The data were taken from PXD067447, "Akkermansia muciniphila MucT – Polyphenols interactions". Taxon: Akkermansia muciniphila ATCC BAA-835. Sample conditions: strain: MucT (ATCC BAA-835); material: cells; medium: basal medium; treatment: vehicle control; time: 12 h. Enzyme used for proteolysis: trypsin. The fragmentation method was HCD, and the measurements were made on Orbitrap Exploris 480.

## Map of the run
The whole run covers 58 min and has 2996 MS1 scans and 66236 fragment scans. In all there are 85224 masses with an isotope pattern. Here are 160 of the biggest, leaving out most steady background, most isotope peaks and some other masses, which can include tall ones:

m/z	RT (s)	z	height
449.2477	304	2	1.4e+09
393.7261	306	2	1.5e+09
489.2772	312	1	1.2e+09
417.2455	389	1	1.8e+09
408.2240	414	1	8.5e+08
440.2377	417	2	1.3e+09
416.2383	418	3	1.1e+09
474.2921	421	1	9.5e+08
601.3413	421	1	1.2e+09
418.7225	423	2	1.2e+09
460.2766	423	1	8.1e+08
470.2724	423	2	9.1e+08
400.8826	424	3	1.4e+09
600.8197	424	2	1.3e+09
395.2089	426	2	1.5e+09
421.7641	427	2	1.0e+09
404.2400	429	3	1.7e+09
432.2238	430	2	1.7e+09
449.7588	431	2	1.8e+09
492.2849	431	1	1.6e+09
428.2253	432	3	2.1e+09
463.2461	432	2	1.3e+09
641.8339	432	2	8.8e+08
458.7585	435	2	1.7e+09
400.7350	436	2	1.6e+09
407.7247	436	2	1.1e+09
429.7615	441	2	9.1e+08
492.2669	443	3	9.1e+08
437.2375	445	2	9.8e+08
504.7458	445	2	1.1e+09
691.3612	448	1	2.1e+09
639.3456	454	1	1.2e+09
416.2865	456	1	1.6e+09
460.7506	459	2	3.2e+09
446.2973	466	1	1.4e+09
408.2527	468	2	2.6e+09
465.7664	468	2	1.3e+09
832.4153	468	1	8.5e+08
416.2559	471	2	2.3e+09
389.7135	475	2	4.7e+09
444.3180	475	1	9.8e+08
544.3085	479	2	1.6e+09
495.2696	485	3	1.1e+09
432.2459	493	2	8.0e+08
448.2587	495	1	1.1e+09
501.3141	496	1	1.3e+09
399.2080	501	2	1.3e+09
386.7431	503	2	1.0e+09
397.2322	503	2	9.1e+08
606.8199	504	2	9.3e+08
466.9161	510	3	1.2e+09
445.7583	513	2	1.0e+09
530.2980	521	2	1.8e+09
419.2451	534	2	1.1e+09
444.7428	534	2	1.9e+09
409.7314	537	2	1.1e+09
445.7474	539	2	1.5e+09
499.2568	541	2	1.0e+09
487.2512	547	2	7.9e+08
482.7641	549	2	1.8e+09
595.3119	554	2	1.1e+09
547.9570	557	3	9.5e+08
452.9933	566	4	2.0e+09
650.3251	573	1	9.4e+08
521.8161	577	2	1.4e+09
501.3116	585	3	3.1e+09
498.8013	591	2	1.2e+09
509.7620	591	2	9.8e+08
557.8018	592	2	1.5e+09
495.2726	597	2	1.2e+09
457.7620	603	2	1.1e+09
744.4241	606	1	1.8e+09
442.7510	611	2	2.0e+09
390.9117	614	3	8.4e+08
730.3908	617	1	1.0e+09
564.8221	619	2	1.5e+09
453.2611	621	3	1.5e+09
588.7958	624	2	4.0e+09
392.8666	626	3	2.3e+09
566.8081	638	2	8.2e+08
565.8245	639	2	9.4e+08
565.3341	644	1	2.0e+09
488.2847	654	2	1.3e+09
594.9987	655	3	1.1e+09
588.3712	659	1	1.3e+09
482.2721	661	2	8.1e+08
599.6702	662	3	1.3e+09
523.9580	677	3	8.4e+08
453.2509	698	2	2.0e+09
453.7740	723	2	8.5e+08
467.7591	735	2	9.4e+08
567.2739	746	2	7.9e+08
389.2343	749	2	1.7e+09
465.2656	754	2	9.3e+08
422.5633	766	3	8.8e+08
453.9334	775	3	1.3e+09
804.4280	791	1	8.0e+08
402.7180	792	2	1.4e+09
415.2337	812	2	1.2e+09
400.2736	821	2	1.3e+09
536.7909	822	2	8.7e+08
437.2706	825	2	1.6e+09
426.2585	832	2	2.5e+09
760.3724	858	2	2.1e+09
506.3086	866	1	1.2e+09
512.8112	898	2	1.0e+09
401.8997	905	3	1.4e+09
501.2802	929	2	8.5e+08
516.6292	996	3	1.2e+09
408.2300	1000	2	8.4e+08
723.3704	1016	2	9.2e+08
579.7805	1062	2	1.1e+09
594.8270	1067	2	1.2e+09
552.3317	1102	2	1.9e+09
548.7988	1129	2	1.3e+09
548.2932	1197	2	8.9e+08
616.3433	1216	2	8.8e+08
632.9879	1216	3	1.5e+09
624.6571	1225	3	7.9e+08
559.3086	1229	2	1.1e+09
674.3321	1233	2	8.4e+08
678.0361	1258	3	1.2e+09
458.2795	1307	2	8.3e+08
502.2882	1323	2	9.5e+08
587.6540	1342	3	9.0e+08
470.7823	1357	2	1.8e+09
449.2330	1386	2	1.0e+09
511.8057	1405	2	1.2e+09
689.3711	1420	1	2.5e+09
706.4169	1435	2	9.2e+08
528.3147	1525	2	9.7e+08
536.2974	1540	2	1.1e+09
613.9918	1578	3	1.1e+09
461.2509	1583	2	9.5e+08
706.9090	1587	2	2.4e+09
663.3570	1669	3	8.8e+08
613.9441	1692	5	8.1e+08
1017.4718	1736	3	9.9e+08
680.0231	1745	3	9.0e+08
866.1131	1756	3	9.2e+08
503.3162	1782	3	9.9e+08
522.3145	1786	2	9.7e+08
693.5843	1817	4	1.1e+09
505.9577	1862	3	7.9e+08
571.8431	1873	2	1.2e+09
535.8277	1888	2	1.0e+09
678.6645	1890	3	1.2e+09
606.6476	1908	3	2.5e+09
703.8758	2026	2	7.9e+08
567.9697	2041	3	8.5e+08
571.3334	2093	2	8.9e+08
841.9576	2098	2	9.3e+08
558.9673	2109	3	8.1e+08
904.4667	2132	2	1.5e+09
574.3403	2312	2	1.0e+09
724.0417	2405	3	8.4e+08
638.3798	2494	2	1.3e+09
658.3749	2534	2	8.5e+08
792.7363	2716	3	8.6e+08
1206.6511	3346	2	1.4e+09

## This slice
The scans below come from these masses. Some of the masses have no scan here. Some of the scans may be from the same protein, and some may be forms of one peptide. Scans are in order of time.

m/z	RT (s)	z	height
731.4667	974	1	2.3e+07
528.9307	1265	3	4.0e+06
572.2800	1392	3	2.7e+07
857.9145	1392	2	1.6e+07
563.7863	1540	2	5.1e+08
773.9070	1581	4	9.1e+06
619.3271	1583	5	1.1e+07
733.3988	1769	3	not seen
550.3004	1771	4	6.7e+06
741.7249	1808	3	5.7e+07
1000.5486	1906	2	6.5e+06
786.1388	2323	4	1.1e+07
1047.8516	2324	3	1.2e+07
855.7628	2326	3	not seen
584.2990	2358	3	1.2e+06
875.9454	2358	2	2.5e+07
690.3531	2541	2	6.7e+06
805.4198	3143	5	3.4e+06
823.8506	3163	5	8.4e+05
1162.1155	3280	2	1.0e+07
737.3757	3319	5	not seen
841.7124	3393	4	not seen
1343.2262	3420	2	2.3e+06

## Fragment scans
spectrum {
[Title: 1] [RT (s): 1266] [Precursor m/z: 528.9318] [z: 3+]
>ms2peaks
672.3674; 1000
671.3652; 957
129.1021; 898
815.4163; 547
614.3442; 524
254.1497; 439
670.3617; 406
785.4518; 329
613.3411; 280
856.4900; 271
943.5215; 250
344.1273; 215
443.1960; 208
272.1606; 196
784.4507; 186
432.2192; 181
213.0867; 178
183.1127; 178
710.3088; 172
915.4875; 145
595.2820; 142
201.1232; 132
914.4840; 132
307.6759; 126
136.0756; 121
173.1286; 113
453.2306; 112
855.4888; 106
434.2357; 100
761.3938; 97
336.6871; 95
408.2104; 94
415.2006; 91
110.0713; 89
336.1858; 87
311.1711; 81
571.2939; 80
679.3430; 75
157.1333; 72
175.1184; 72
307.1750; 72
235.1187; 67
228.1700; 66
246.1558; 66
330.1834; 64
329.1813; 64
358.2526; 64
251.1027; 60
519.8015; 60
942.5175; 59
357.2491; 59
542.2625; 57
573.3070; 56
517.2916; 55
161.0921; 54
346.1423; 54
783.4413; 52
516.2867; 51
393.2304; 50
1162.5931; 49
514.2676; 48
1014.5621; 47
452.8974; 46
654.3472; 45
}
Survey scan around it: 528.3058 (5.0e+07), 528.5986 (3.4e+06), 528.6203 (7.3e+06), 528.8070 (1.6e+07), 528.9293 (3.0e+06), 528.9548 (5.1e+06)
What each peak is:
110.0713 imm. H
136.0756 imm. Y
161.0921 a2
175.1184 y1
246.1558 y2
432.2192 y4
595.2820 y5
710.3088 y6
761.3938 b8
Sequences that fit: {"TSPHPALGIDYGEAR picked at isotope +1": "probable, 90%"}
Source protein: Putative pre-16S rRNA nuclease (Amuc_1191, B2URD1)

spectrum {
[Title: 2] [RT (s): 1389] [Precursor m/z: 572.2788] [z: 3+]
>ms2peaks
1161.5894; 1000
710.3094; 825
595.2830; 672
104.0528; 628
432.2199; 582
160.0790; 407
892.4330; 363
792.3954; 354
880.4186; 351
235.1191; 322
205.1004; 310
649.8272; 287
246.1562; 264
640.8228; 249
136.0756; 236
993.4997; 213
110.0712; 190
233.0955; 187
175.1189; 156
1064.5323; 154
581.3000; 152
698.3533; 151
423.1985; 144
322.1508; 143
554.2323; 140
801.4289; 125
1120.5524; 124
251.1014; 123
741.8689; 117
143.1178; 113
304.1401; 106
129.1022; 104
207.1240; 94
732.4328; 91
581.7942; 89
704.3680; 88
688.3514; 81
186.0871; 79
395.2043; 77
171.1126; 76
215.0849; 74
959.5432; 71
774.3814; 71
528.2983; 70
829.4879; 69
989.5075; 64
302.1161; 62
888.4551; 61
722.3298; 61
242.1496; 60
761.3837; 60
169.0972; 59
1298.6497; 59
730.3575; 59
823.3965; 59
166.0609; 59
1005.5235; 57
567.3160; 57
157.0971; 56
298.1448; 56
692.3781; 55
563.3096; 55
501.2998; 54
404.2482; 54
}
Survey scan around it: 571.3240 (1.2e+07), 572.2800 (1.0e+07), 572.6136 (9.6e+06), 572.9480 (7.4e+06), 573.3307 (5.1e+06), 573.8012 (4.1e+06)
What each peak is:
104.0528 imm. M
110.0712 imm. H
136.0756 imm. Y
143.1178 int. LG-28
169.0972 int. PA
171.1126 int. LG
175.1189 y1
205.1004 a2
207.1240 int. PH-28
215.0849 b2-18
233.0955 b2
235.1191 int. PH
242.1496 int. ALG
246.1562 y2
298.1448 y5^2+
302.1161 b3-18
304.1401 int. SPH-18
322.1508 int. SPH
423.1985 int. TSPH
432.2199 y4
567.3160 int. PALGID
581.3000 y11^2+
595.2830 y5
640.8228 y12-18^2+
649.8272 y12^2+
698.3533 y13^2+
710.3094 y6
722.3298 b7
741.8689 y14^2+
792.3954 y15^2+
823.3965 y7
880.4186 y8
892.4330 b9
993.4997 y9
1005.5235 b10
1064.5323 y10
1120.5524 b11
1161.5894 y11
1298.6497 y12
Sequences that fit: {"MTSPHPALGIDYGEAR": "secure, 99%"}
Source protein: Putative pre-16S rRNA nuclease (Amuc_1191, B2URD1)

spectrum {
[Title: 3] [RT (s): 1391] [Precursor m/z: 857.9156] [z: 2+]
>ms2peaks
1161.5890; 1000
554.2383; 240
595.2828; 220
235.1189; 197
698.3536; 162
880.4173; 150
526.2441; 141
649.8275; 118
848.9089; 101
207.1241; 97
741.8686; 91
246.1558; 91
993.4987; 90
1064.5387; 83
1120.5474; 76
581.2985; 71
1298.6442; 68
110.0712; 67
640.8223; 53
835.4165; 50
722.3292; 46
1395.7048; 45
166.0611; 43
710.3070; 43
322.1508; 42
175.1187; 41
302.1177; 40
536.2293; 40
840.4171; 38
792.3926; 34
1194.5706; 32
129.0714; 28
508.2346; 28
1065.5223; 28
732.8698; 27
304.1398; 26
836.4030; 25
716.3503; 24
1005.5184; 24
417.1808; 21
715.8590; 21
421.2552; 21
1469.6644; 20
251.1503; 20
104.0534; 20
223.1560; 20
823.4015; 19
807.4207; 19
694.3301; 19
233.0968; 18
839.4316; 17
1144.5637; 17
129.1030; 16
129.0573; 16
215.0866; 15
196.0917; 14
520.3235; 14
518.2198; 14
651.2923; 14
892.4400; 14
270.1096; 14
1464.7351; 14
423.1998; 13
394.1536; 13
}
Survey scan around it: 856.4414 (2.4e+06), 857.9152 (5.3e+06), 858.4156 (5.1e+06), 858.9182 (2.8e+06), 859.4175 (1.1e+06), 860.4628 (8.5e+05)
Same neutral mass as scan 2, at another charge and at about the same time. Shared peaks include that scan's y10, y11, y11^2+, y12, y12^2+, y13^2+, y14^2+ and y15^2+.
What each peak is:
104.0534 imm. M
110.0712 imm. H
175.1187 y1
207.1241 int. PH-28
215.0866 b2-18
233.0968 b2
235.1189 int. PH
246.1558 y2
302.1177 b3-18
304.1398 int. SPH-18
322.1508 int. SPH
417.1808 b4
423.1998 int. TSPH
526.2441 a5
536.2293 b5-18
554.2383 b5
581.2985 y11^2+
595.2828 y5
640.8223 y12-18^2+
649.8275 y12^2+
651.2923 b6
694.3301 a7
698.3536 y13^2+
710.3070 y6
722.3292 b7
732.8698 y14-18^2+
741.8686 y14^2+
792.3926 y15^2+
807.4207 a8
823.4015 y7
835.4165 b8
848.9089 prec-18^2+
880.4173 y8
892.4400 b9
993.4987 y9
1005.5184 b10
1064.5387 y10
1120.5474 b11
1144.5637 y11-17
1161.5890 y11
1298.6442 y12
1395.7048 y13
1464.7351 y14-18
1469.6644 b14
Sequences that fit: {"MTSPHPALGIDYGEAR": "secure, 99%"}
Source protein: Putative pre-16S rRNA nuclease (Amuc_1191, B2URD1)

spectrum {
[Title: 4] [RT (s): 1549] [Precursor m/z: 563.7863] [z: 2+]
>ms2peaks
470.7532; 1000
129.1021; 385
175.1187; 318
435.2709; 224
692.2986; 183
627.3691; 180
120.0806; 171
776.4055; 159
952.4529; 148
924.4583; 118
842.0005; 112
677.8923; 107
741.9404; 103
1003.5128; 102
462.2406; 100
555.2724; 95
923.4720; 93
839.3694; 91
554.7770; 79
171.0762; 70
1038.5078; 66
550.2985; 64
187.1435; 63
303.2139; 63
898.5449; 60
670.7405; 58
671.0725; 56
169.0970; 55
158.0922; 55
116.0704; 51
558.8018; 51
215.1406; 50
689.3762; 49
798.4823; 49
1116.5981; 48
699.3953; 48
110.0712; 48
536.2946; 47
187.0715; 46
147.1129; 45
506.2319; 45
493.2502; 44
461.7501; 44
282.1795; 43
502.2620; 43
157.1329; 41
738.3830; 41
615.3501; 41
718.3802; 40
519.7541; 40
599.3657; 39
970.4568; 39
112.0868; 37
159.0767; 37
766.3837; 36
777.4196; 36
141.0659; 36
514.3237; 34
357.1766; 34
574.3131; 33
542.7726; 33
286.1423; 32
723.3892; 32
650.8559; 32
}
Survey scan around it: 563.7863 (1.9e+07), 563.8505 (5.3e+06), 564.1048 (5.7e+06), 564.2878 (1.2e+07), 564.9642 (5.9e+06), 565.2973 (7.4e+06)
What each peak is:
112.0868 imm. R-17
120.0806 imm. F
158.0922 y1-17
159.0767 a2
175.1187 y1
187.0715 b2
435.2709 y3
461.7501 y7-18^2+
462.2406 y7-17^2+
470.7532 y7^2+
506.2319 int. DFSR
519.7541 y8-17^2+
550.2985 y4
554.7770 prec-18^2+
555.2724 prec-17^2+
689.3762 y5-17
692.2986 b6
776.4055 y6-17
839.3694 b7
923.4720 y7-17
924.4583 a8
952.4529 b8
1038.5078 y8-17
Sequences that fit: {"ADFSRDFLR": "secure, 99%"}
Source protein: Methylmalonyl-CoA mutase (Amuc_1984, B2UNS9)

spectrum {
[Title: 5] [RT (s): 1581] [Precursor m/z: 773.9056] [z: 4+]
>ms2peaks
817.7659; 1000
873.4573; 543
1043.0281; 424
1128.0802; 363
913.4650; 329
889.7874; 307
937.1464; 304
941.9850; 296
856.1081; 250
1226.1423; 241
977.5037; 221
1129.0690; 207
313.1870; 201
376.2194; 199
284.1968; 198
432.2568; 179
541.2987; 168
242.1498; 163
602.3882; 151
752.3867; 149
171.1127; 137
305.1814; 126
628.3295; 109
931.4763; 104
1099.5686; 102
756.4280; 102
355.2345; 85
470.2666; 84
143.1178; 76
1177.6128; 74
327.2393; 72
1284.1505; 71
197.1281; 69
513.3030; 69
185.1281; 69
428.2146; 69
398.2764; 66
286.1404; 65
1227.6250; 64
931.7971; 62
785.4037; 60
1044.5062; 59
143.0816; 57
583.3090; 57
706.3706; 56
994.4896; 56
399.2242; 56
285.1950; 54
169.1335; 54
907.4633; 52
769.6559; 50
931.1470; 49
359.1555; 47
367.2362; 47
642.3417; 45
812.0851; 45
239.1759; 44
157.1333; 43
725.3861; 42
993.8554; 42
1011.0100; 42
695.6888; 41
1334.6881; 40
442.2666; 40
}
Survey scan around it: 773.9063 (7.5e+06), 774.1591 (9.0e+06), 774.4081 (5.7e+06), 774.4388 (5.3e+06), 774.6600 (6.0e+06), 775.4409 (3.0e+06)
What each peak is:
143.0816 int. AA
143.1178 a2
157.1333 int. IA-28
169.1335 int. PV-28
171.1127 b2
185.1281 int. IA
197.1281 int. PV
242.1498 int. GIA
284.1968 b3
286.1404 int. DGI
313.1870 int. GIAA
327.2393 a4
355.2345 b4
359.1555 int. AATD
367.2362 int. PVGI
432.2568 y4
628.3295 y16^3+
642.3417 b7
695.6888 y18^3+
752.3867 y20^3+
769.6559 prec-17^4+
785.4037 y21^3+
817.7659 y22^3+
856.1081 y23^3+
873.4573 y15^2+
889.7874 y24^3+
937.1464 y26^3+
941.9850 y16^2+
977.5037 y17^2+
993.8554 y28^3+
1043.0281 y18^2+
1099.5686 y19^2+
1128.0802 y20^2+
1177.6128 y21^2+
1226.1423 y22^2+
Sequences that fit: {"IGIAATDPVGIMAHPVETIHRHQTDGISR": "secure, 99%"}
Source protein: Putative pre-16S rRNA nuclease (Amuc_1191, B2URD1)

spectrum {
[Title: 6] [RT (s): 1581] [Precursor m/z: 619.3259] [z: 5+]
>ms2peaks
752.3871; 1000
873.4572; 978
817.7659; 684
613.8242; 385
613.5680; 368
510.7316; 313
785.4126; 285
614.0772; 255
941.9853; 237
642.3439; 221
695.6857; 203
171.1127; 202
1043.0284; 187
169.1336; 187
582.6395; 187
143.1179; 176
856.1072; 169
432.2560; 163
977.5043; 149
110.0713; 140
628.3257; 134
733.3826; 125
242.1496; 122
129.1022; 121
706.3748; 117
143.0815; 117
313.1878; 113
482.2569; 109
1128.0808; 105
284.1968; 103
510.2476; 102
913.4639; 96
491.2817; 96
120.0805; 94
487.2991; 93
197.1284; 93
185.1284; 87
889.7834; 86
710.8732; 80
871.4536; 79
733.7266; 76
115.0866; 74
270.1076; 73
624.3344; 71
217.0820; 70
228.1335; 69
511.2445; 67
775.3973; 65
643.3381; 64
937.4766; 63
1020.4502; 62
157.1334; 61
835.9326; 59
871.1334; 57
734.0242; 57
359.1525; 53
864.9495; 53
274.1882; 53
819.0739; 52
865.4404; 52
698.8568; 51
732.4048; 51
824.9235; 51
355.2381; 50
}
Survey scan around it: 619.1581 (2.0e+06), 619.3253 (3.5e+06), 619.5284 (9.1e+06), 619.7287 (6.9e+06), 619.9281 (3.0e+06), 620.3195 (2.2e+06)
Same neutral mass as scan 5, in a different charge state and at about the same time. Recurring here: that scan's y18^2+, y18^3+, y20^2+, y20^3+, y21^3+, y22^3+, y23^3+ and y24^3+.
What each peak is:
110.0713 imm. H
115.0866 int. AA-28
143.0815 int. AA
143.1179 a2
157.1334 int. IA-28
169.1336 int. PV-28
171.1127 b2
185.1284 int. IA
197.1284 int. PV
217.0820 int. TD
242.1496 int. GIA
284.1968 b3
313.1878 int. GIAA
355.2381 b4
432.2560 y4
582.6395 y15^3+
624.3344 b7-18
628.3257 y16^3+
642.3439 b7
695.6857 y18^3+
710.8732 y12^2+
733.3826 y19^3+
752.3871 y20^3+
775.3973 y13^2+
785.4126 y21^3+
817.7659 y22^3+
824.9235 y14^2+
856.1072 y23^3+
864.9495 y15-17^2+
873.4572 y15^2+
889.7834 y24^3+
941.9853 y16^2+
977.5043 y17^2+
1043.0284 y18^2+
1128.0808 y20^2+
Sequences that fit: {"IGIAATDPVGIMAHPVETIHRHQTDGISR": "secure, 99%"}
Source protein: Putative pre-16S rRNA nuclease (Amuc_1191, B2URD1)

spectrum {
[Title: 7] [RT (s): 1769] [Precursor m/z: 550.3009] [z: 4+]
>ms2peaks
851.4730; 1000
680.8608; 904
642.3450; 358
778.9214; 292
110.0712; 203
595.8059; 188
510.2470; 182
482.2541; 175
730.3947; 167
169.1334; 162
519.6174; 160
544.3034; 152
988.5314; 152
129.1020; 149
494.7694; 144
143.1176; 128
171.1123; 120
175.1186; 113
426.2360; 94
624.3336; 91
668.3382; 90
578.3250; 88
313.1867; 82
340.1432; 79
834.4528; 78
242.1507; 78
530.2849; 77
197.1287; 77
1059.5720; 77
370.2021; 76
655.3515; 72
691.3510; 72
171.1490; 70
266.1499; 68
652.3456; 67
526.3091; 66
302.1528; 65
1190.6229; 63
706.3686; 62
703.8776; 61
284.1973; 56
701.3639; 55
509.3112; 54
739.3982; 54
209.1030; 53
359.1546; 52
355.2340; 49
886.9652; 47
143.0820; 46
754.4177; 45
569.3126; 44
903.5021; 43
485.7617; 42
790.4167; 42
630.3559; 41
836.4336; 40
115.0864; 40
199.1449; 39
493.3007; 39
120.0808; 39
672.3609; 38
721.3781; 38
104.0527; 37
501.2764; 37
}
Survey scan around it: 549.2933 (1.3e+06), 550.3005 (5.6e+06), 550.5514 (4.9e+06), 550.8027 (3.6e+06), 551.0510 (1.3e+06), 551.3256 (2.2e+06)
Compared with scan 6, this peptide measures about 894.42 Da lighter. The peaks in common include that scan's b2, b3, b4 and b7. Moved by the same mass, divided by the ion's charge: that scan's y16^2+ to 494.7694 (y8^2+ here), y17^2+ to 530.2849 (y9^2+ here), y18^2+ to 595.8059 (y10^2+ here), y20^2+ to 680.8608 (y12^2+ here), y22^3+ to 519.6174 (y14^3+ here).
What each peak is:
104.0527 imm. M
110.0712 imm. H
115.0864 int. AA-28
143.0820 int. AA
143.1176 a2
169.1334 int. PV-28
171.1123 b2
175.1186 y1
197.1287 int. PV
209.1030 int. AH
242.1507 int. GIA
284.1973 b3
302.1528 int. GIM
313.1867 int. GIAA
340.1432 int. MAH
355.2340 b4
359.1546 int. AATD
426.2360 y7^2+
485.7617 y8-18^2+
494.7694 y8^2+
509.3112 b6-18
519.6174 y14^3+
526.3091 y4
530.2849 y9^2+
569.3126 int. PVGIMA
595.8059 y10^2+
624.3336 b7-18
642.3450 b7
652.3456 y11^2+
655.3515 y5
680.8608 y12^2+
730.3947 y13^2+
739.3982 b8
754.4177 y6
778.9214 y14^2+
834.4528 y7-17
836.4336 y15^2+
851.4730 y7
886.9652 y16^2+
988.5314 y8
1059.5720 y9
Sequences that fit: {"IGIAATDPVGIMAHPVETIHR": "secure, 99%"}
Source protein: Putative pre-16S rRNA nuclease (Amuc_1191, B2URD1)

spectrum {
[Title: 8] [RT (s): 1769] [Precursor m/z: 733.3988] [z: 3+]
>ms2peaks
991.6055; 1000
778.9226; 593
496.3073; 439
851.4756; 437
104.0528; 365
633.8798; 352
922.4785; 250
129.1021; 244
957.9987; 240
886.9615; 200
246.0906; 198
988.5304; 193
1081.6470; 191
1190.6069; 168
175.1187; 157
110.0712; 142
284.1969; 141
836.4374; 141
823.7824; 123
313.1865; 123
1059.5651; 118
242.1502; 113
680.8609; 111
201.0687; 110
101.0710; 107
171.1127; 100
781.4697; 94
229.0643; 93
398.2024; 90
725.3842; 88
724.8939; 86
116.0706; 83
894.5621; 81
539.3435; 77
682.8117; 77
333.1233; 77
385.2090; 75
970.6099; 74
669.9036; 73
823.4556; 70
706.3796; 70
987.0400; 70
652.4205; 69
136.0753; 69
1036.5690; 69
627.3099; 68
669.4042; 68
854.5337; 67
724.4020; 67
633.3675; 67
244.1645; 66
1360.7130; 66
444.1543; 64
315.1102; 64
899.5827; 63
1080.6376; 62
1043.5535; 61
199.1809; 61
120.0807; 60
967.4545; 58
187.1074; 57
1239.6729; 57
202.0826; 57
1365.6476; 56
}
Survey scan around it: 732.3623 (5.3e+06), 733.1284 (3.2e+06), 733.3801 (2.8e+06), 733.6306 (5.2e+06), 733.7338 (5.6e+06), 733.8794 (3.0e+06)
Same neutral mass as scan 7, in a different charge state and at about the same time. Shared peaks include scan 7's y1, y7, y8, y9, y12^2+, y14^2+, y15^2+ and y16^2+.
What each peak is:
104.0528 imm. M
110.0712 imm. H
171.1127 b2
175.1187 y1
242.1502 int. GIA
284.1969 b3
313.1865 int. GIAA
680.8609 y12^2+
778.9226 y14^2+
836.4374 y15^2+
851.4756 y7
886.9615 y16^2+
922.4785 y17^2+
957.9987 y18^2+
988.5304 y8
1059.5651 y9
1190.6069 y10
1360.7130 y12
Sequences that fit: {"IGIAATDPVGIMAHPVETIHR": "secure, 99%"}
Source protein: Putative pre-16S rRNA nuclease (Amuc_1191, B2URD1)
Probably co-isolated: MNSEPSNVVKFYNGEQIPLELHKVR, 4+, precursor 732.88. Ions: b2 246.0906, b3 333.1233, y4 539.3435, y5 652.4205, y6 781.4697, y8 991.6055

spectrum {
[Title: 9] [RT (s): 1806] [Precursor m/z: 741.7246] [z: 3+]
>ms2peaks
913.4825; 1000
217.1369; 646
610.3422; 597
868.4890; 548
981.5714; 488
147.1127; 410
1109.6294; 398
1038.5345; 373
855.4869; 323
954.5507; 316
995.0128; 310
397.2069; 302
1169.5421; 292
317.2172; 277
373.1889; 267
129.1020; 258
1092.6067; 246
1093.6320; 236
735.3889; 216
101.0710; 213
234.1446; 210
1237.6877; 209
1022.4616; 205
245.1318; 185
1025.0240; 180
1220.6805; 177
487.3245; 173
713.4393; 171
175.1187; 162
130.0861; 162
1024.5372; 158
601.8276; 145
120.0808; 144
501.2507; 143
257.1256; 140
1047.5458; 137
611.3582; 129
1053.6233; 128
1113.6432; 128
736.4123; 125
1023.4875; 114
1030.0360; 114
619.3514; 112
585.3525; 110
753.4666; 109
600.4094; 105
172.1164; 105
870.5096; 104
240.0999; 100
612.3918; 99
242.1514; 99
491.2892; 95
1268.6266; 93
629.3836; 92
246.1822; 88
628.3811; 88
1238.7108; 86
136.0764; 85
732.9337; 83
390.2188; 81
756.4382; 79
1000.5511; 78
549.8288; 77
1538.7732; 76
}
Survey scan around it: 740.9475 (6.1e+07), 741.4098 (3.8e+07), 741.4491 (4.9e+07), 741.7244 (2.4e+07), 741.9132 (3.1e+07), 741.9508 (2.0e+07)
What each peak is: nothing assigned
Sequences that fit: no peptide assigned

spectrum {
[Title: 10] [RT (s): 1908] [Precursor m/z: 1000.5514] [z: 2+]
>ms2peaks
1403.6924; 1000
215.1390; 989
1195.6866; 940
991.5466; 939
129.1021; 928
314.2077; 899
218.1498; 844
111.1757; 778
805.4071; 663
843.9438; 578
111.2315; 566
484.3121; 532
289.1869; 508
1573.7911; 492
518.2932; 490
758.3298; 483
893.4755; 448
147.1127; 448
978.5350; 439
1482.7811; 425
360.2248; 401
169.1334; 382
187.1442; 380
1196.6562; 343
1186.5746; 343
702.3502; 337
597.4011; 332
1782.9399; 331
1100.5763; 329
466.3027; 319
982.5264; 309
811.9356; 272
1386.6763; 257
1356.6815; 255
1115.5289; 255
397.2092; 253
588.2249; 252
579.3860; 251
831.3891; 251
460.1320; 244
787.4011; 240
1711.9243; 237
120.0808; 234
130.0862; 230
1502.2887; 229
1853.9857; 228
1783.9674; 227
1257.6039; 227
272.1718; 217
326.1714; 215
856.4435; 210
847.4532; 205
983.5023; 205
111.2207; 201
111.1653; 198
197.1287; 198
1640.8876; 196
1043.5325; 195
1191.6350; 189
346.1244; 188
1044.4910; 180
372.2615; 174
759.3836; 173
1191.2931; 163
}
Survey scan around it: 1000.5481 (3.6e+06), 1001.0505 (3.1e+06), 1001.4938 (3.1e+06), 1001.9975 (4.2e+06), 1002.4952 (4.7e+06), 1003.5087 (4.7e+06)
What each peak is:
129.1021 y1-18
130.0862 y1-17
147.1127 y1
187.1442 a2
197.1287 b2-18
215.1390 b2
218.1498 y2
289.1869 y3
314.2077 b3
360.2248 y4
466.3027 b5-18
484.3121 b5
518.2932 y6
579.3860 b6-18
597.4011 b6
702.3502 y14^2+
787.4011 y16^2+
805.4071 y9
811.9356 b16-18^2+
843.9438 y17^2+
847.4532 b17-18^2+
893.4755 y18^2+
991.5466 prec-18^2+
1195.6866 b11
1386.6763 y14-17
1403.6924 y14
1482.7811 b14
1573.7911 y16
1782.9399 b18
1853.9857 b19
Sequences that fit: {"TLVLGLPVRMDGTEGTAAAK": "favoured, 70%", "TLVLGIPVRMDGTEGTAAAK": "outside chance, 30%"}
The sequence fits with Ile and with Leu.
Source protein: Putative pre-16S rRNA nuclease (Amuc_1191, B2URD1)

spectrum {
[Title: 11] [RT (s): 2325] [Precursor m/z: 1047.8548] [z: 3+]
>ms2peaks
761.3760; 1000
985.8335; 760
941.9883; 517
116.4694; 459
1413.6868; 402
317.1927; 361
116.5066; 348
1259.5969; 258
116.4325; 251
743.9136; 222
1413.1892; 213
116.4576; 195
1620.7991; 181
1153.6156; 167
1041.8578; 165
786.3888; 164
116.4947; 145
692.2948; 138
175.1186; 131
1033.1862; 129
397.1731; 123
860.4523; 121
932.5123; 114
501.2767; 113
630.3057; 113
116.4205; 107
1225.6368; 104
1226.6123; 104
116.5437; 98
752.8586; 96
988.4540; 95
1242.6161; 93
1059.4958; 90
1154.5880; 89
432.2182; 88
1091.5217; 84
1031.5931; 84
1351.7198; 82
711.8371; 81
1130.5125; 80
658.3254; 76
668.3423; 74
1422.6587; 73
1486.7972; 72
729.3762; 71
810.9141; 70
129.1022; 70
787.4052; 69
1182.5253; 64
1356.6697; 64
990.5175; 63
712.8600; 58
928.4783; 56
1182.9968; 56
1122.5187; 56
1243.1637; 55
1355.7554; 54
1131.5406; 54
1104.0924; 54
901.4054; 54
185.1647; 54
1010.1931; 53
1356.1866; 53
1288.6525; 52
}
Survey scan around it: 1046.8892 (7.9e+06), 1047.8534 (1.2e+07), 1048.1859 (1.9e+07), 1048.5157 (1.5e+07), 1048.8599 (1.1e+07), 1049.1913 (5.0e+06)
What each peak is:
175.1186 y1
317.1927 y3
432.2182 y4
630.3057 y12^2+
658.3254 y6
692.2948 b6
711.8371 y13^2+
752.8586 b14-17^2+
761.3760 b14^2+
810.9141 b15^2+
860.4523 b16^2+
941.9883 b17^2+
985.8335 y27^3+
990.5175 b18^2+
1041.8578 prec-18^3+
1091.5217 y10
1225.6368 y23^2+
1242.6161 b23^2+
1259.5969 y12
1413.1892 b26^2+
1413.6868 b26^2+ 13C
1422.6587 y13
1620.7991 b15
Sequences that fit: {"ADFSRDFLRAGGLDVVYPAGFQTPEDAAR": "probable, 90%"}
Source protein: Methylmalonyl-CoA mutase (Amuc_1984, B2UNS9)

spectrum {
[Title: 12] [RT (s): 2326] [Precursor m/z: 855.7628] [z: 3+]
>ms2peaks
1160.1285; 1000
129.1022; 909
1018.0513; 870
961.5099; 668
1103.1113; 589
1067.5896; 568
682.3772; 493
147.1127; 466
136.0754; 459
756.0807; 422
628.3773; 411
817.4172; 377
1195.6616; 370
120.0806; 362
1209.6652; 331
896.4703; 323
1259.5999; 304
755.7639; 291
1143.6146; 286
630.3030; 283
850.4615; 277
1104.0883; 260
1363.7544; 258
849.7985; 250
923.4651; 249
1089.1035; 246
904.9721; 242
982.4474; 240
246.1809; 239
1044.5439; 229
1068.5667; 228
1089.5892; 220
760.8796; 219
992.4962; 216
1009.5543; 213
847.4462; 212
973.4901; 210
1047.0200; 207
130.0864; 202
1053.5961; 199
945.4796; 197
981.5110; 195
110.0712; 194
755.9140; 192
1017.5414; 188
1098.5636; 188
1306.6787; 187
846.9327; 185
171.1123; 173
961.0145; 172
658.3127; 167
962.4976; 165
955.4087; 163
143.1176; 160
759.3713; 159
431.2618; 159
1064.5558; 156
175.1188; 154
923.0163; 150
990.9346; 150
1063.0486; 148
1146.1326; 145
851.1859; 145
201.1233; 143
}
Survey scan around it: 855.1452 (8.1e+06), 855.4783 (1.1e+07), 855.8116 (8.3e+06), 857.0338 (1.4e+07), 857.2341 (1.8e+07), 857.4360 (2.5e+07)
Against scan 11, this peptide measures about 576.28 Da lighter. The peaks in common include that scan's y1, y6, y12 and y12^2+. Moved by the same mass: scan 11's b15 to 1044.5439 (b10 here).
What each peak is:
120.0806 imm. F
136.0754 imm. Y
175.1188 y1
630.3030 y12^2+
658.3127 y6
817.4172 y23^3+
945.4796 b9
1044.5439 b10
1143.6146 b11
1259.5999 y12
1306.6787 b12
Sequences that fit: {"DFLRAGGLDVVYPAGFQTPEDAAR": "probable, 90%"}
Source protein: Methylmalonyl-CoA mutase (Amuc_1984, B2UNS9)

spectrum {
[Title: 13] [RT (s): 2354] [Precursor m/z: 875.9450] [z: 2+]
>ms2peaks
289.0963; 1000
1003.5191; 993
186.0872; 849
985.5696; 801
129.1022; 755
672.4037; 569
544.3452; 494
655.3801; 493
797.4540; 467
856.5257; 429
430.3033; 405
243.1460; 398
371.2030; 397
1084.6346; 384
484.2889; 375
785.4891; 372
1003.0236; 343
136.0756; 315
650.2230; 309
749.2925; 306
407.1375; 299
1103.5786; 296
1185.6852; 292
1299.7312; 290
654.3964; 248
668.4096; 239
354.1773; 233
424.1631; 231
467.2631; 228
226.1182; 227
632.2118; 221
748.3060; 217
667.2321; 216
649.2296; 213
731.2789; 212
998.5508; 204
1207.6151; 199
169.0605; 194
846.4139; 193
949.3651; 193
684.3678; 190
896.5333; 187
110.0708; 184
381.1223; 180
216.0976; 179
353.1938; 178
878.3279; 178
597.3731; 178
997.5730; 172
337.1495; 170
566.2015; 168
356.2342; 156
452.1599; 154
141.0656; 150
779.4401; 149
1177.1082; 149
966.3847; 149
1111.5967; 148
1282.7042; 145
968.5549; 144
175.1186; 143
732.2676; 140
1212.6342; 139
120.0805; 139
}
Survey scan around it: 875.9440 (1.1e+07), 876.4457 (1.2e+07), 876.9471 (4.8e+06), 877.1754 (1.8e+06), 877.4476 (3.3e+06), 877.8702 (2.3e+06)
What each peak is:
136.0756 imm. Y
169.0605 b2-17
186.0872 b2
216.0976 int. NT
243.1460 int. NK
289.0963 b3
371.2030 int. QNK
381.1223 int. NCY
424.1631 a4
430.3033 y4
452.1599 b4
484.2889 int. IQNK
544.3452 y5
566.2015 b5
650.2230 b6-17
655.3801 y6-17
672.4037 y6
748.3060 b7-18
749.2925 b7-17
785.4891 y7
856.5257 y8
878.3279 b8-17
949.3651 b9-17
985.5696 y9
1084.6346 y10
1185.6852 y11
1282.7042 y12-17
1299.7312 y12
Sequences that fit: {"ANCYNTVEAIQNKIGL": "secure, 99%"}
Source protein: Methylmalonyl-CoA mutase (Amuc_1984, B2UNS9)

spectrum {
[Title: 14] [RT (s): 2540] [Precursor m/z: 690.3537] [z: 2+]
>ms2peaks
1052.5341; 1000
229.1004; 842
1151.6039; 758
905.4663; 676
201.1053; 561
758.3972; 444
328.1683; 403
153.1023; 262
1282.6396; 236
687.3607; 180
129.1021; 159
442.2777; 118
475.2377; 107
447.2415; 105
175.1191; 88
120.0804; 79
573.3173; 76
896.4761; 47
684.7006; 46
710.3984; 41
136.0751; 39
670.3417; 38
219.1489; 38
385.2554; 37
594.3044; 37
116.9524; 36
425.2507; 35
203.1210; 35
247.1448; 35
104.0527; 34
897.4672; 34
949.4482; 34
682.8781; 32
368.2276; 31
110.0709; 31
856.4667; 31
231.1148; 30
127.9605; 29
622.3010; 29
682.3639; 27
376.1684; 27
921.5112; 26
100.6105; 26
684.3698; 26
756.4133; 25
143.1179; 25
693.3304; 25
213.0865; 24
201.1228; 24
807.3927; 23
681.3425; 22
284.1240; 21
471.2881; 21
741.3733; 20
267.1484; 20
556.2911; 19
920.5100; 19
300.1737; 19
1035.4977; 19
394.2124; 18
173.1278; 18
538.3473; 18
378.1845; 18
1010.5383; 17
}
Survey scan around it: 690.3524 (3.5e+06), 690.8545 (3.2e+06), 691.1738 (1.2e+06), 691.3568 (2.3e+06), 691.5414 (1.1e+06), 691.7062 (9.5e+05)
What each peak is:
104.0527 imm. M
120.0804 imm. F
175.1191 y1
201.1053 a2
203.1210 int. MV-28
219.1489 int. VF-28
229.1004 b2
231.1148 int. MV
247.1448 int. VF
300.1737 a3
328.1683 b3
368.2276 y3-17
378.1845 int. MVF
385.2554 y3
394.2124 int. VFF
425.2507 y4-17
442.2777 y4
447.2415 a4
475.2377 b4
556.2911 y5-17
573.3173 y5
622.3010 b5
681.3425 prec-18^2+
687.3607 y6
741.3733 y7-17
758.3972 y7
807.3927 b7
905.4663 y8
1052.5341 y9
1151.6039 y10
1282.6396 y11
Sequences that fit: {"PMVFFANMGPLR": "secure, 99%"}
Source protein: Methylmalonyl-CoA mutase (Amuc_1984, B2UNS9)

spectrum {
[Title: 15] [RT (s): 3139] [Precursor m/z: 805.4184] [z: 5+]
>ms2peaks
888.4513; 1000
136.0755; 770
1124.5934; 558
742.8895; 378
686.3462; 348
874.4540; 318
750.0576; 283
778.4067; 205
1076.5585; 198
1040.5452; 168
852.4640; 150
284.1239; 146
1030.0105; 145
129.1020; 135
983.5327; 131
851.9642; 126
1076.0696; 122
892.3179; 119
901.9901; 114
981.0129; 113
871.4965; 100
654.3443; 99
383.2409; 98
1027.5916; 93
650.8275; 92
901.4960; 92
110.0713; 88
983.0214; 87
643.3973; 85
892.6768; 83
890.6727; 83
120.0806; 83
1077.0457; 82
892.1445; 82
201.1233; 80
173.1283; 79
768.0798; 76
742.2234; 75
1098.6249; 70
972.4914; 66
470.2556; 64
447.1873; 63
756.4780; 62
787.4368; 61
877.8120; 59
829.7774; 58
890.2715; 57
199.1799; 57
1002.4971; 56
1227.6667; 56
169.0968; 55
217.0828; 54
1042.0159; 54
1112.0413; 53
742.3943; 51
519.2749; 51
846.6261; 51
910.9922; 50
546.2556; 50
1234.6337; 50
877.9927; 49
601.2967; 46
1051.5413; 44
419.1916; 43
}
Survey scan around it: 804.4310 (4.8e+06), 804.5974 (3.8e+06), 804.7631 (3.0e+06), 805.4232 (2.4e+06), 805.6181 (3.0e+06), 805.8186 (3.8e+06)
What each peak is:
110.0713 imm. H
120.0806 imm. F
129.1020 y1-18
136.0755 imm. Y
169.0968 int. PA
284.1239 int. PAD
383.2409 y3
447.1873 int. YPAD
470.2556 b8^2+
519.2749 b14^3+
546.2556 int. PADYV
601.2967 b10^2+
643.3973 y5
650.8275 b11^2+
686.3462 b12^2+
742.8895 b13^2+
750.0576 y20^3+
756.4780 y6
778.4067 b14^2+
787.4368 y14^2+
851.9642 y15^2+
852.4640 y15^2+ 13C
871.4965 y7
888.4513 b16^2+
901.4960 y16^2+
901.9901 y16^2+ 13C
972.4914 b18^2+
983.0214 y17^2+
1027.5916 y9
1030.0105 b19^2+
1040.5452 y18^2+
1051.5413 b29^3+
1076.0696 y19^2+
1098.6249 y10
1124.5934 y20^2+
1227.6667 y11
1234.6337 y22^2+
Sequences that fit: {"ALRETRPDMMVALAGYPADYVEAFKEAGVDIFIHVK": "secure, 99%"}
Source protein: Methylmalonyl-CoA mutase (Amuc_1984, B2UNS9)

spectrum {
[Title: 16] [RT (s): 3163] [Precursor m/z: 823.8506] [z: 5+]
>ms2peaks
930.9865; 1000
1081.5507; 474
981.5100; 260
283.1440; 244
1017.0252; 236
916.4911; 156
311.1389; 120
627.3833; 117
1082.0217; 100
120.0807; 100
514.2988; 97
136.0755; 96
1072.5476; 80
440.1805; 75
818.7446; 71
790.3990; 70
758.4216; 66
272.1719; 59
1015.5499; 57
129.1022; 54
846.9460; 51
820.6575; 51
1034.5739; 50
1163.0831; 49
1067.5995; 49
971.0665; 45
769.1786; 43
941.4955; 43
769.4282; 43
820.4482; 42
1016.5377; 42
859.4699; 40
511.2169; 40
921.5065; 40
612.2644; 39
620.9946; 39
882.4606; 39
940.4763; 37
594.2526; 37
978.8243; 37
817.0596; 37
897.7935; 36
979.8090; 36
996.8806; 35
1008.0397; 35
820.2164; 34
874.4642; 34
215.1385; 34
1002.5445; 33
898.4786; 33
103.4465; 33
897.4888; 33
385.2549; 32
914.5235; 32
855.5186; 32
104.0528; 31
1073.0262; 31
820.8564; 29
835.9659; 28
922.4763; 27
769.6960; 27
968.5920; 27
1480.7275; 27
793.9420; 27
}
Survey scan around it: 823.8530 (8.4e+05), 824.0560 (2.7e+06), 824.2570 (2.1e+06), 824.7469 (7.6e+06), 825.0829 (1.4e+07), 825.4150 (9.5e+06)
What each peak is: nothing assigned
Sequences that fit: no peptide assigned

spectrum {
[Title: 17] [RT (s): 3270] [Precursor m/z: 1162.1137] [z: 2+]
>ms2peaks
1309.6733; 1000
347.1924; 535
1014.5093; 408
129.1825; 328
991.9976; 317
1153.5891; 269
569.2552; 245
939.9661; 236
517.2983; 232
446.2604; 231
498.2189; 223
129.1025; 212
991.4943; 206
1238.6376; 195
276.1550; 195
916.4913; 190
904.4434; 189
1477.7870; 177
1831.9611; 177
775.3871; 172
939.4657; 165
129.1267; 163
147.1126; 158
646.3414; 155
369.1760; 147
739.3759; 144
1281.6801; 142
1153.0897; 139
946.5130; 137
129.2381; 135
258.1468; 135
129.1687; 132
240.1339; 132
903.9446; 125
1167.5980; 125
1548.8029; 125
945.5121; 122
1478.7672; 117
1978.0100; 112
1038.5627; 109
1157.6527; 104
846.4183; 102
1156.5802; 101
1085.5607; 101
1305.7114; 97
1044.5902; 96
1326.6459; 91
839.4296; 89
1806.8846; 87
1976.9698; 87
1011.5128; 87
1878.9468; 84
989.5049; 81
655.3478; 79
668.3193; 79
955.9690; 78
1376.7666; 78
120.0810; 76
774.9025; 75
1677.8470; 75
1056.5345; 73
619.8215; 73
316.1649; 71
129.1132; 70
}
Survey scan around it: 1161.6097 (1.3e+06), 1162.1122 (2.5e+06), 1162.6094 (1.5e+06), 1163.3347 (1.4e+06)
What each peak is: nothing assigned
Sequences that fit: unidentified

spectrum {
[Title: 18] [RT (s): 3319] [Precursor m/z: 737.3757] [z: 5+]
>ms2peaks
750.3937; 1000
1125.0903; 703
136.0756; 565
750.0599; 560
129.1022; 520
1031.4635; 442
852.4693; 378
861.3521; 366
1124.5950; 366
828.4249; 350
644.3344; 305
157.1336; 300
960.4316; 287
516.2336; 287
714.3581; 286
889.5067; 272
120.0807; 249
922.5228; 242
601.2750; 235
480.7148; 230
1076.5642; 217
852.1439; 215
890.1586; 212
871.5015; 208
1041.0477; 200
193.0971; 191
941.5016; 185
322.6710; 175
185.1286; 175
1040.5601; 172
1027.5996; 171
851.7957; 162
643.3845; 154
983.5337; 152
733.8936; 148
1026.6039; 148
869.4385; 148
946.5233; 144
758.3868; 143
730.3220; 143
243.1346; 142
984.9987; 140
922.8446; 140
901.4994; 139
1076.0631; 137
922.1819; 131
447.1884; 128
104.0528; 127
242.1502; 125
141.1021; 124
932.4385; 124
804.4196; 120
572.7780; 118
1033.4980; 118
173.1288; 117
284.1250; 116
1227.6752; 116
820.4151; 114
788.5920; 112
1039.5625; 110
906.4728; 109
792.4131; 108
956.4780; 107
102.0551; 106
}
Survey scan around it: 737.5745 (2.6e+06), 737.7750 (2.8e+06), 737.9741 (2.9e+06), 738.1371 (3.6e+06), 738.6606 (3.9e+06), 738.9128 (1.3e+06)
Compared with scan 15, the neutral mass is about 340.21 Da lighter. Shared peaks include that scan's y7, y9, y11, y16^2+, y18^2+, y19^2+, y20^2+ and y20^3+. Moved by the same mass, divided by the ion's charge: that scan's b11^2+ to 480.7148 (b8^2+ here), b12^2+ to 516.2336 (b9^2+ here), b13^2+ to 572.7780 (b10^2+ here).
What each peak is:
102.0551 a1
104.0528 imm. M
120.0807 imm. F
129.1022 y1-18
136.0756 imm. Y
242.1502 int. LAG
284.1250 int. PAD
447.1884 int. YPAD
480.7148 b8^2+
516.2336 b9^2+
572.7780 b10^2+
643.3845 y5
730.3220 b6
750.0599 y20^3+
750.3937 y20^3+ 13C
804.4196 y21^3+
861.3521 b7
871.5015 y7
901.4994 y16^2+
932.4385 b17-18^2+
941.5016 y26^3+
960.4316 b8
1027.5996 y9
1031.4635 b9
1040.5601 y18^2+
1076.0631 y19^2+
1076.5642 y19^2+ 13C
1124.5950 y20^2+
1125.0903 y20^2+ 13C
1227.6752 y11
Sequences that fit: {"ETRPDMMVALAGYPADYVEAFKEAGVDIFIHVK": "probable, 90%"}
Source protein: Methylmalonyl-CoA mutase (Amuc_1984, B2UNS9)

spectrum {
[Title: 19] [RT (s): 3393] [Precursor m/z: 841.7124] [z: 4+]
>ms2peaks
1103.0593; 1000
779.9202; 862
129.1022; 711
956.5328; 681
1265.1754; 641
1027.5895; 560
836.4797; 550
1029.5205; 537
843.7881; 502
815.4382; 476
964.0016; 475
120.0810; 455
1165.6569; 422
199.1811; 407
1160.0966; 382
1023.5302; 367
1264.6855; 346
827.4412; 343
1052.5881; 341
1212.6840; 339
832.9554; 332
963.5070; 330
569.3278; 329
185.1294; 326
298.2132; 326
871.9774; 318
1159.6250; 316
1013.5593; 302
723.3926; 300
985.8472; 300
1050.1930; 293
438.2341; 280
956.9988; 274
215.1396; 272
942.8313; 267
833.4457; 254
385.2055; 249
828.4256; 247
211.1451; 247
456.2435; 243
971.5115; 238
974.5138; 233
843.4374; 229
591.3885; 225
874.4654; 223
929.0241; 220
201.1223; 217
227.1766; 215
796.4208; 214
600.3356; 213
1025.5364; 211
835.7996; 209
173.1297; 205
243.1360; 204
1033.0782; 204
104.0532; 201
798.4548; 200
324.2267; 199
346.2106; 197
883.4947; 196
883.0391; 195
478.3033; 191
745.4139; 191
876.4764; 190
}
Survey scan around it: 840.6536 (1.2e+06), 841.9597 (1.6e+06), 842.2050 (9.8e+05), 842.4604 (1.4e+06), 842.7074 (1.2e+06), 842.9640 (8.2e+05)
What each peak is:
104.0532 imm. M
120.0810 imm. F
129.1022 y1-18
215.1396 a2
243.1360 b2
324.2267 int. LPL
346.2106 y4
385.2055 b4
438.2341 b5-18
456.2435 b5
478.3033 int. PGLPL
569.3278 b6
591.3885 int. PGLPLI
723.3926 b8
832.9554 y16-18^2+
833.4457 y16-17^2+
836.4797 b9
843.4374 y23^3+
964.0016 y18^2+
1029.5205 y19^2+
1052.5881 y10
1103.0593 y20^2+
1165.6569 y11
1264.6855 y23^2+
Sequences that fit: {"ELAAALPGLPLIFMDECLTTVIAQEKLHAAGK": "probable, 90%"}
Source protein: Putative pre-16S rRNA nuclease (Amuc_1191, B2URD1)

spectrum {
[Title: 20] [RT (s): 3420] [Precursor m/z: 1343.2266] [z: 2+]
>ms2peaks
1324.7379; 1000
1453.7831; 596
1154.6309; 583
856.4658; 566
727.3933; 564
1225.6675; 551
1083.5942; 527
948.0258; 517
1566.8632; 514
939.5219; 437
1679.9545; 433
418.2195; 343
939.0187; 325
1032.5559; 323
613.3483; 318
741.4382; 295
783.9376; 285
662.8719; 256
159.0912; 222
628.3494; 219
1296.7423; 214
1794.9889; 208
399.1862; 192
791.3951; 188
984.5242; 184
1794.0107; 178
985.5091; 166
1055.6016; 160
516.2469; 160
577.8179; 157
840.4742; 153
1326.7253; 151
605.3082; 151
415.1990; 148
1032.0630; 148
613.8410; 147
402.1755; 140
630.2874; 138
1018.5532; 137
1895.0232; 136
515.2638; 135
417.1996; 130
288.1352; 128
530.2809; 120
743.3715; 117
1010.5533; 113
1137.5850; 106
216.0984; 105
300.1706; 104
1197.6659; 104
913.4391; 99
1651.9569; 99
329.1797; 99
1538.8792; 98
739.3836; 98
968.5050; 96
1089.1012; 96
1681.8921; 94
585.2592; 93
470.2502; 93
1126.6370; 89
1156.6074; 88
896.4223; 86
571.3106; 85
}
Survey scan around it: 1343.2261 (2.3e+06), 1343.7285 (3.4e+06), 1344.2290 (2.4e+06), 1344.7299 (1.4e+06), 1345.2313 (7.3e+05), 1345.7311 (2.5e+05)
What each peak is:
159.0912 imm. W
216.0984 int. NT
288.1352 int. TW
300.1706 int. WL
329.1797 int. LNT
402.1755 int. NTW
415.1990 int. WLD
417.1996 int. LDST
418.2195 b3
515.2638 b4
516.2469 int. TWLD
605.3082 y6
628.3494 b5
662.8719 b12^2+
727.3933 b13^2+
741.4382 b6
783.9376 b14^2+
791.3951 y7
840.4742 b15^2+
856.4658 b7
939.0187 b17-18^2+
939.5219 b17-17^2+
948.0258 b17^2+
984.5242 b8
1032.0630 b18-18^2+
1032.5559 b18-17^2+
1055.6016 a9
1083.5942 b9
1089.1012 b19-17^2+
1126.6370 a10
1137.5850 b10-17
1154.6309 b10
1197.6659 a11
1225.6675 b11
1296.7423 a12
1324.7379 b12
1453.7831 b13
1566.8632 b14
1651.9569 a15
1679.9545 b15
1794.0107 b16
1895.0232 b17
Sequences that fit: {"NFRPIIDQVAAVEILNTWLDSTLG": "probable, 90%"}
Source protein: Putative pre-16S rRNA nuclease (Amuc_1191, B2URD1)

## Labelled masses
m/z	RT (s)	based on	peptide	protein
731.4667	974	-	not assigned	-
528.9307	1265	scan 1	TSPHPALGIDYGEAR picked at isotope +1	Putative pre-16S rRNA nuclease (B2URD1)
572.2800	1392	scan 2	MTSPHPALGIDYGEAR	Putative pre-16S rRNA nuclease (B2URD1)
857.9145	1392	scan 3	MTSPHPALGIDYGEAR	Putative pre-16S rRNA nuclease (B2URD1)
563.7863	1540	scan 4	ADFSRDFLR	Methylmalonyl-CoA mutase (B2UNS9)
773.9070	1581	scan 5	IGIAATDPVGIMAHPVETIHRHQTDGISR	Putative pre-16S rRNA nuclease (B2URD1)
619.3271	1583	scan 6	IGIAATDPVGIMAHPVETIHRHQTDGISR	Putative pre-16S rRNA nuclease (B2URD1)
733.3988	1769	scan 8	IGIAATDPVGIMAHPVETIHR	Putative pre-16S rRNA nuclease (B2URD1)
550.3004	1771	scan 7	IGIAATDPVGIMAHPVETIHR	Putative pre-16S rRNA nuclease (B2URD1)
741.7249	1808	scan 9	not assigned	-
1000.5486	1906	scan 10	TLVLGLPVRMDGTEGTAAAK (I or L uncertain)	Putative pre-16S rRNA nuclease (B2URD1)
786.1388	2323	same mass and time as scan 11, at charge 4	ADFSRDFLRAGGLDVVYPAGFQTPEDAAR	Methylmalonyl-CoA mutase (B2UNS9)
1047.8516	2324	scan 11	ADFSRDFLRAGGLDVVYPAGFQTPEDAAR	Methylmalonyl-CoA mutase (B2UNS9)
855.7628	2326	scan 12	DFLRAGGLDVVYPAGFQTPEDAAR	Methylmalonyl-CoA mutase (B2UNS9)
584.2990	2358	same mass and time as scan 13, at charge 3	ANCYNTVEAIQNKIGL	Methylmalonyl-CoA mutase (B2UNS9)
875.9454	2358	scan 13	ANCYNTVEAIQNKIGL	Methylmalonyl-CoA mutase (B2UNS9)
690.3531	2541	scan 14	PMVFFANMGPLR	Methylmalonyl-CoA mutase (B2UNS9)
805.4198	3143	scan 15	ALRETRPDMMVALAGYPADYVEAFKEAGVDIFIHVK	Methylmalonyl-CoA mutase (B2UNS9)
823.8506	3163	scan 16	not assigned	-
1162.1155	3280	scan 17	not assigned	-
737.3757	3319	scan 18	ETRPDMMVALAGYPADYVEAFKEAGVDIFIHVK	Methylmalonyl-CoA mutase (B2UNS9)
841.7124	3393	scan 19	ELAAALPGLPLIFMDECLTTVIAQEKLHAAGK	Putative pre-16S rRNA nuclease (B2URD1)
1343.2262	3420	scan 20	NFRPIIDQVAAVEILNTWLDSTLG	Putative pre-16S rRNA nuclease (B2URD1)

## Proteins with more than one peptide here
- Scans 1, 2, 3, 5, 6, 7, 8, 10, 19 and 20: 7 peptides of Putative pre-16S rRNA nuclease (Amuc_1191, B2URD1). These scans cover residues 1-45, 57-76, 83-114 and 118-141 of its 141 residues.
- Scans 4, 11, 12, 13, 14, 15 and 18: 7 peptides of Methylmalonyl-CoA mutase (Amuc_1984, B2UNS9). These scans cover residues 559-570, 576-604 and 633-684 of its 684 residues.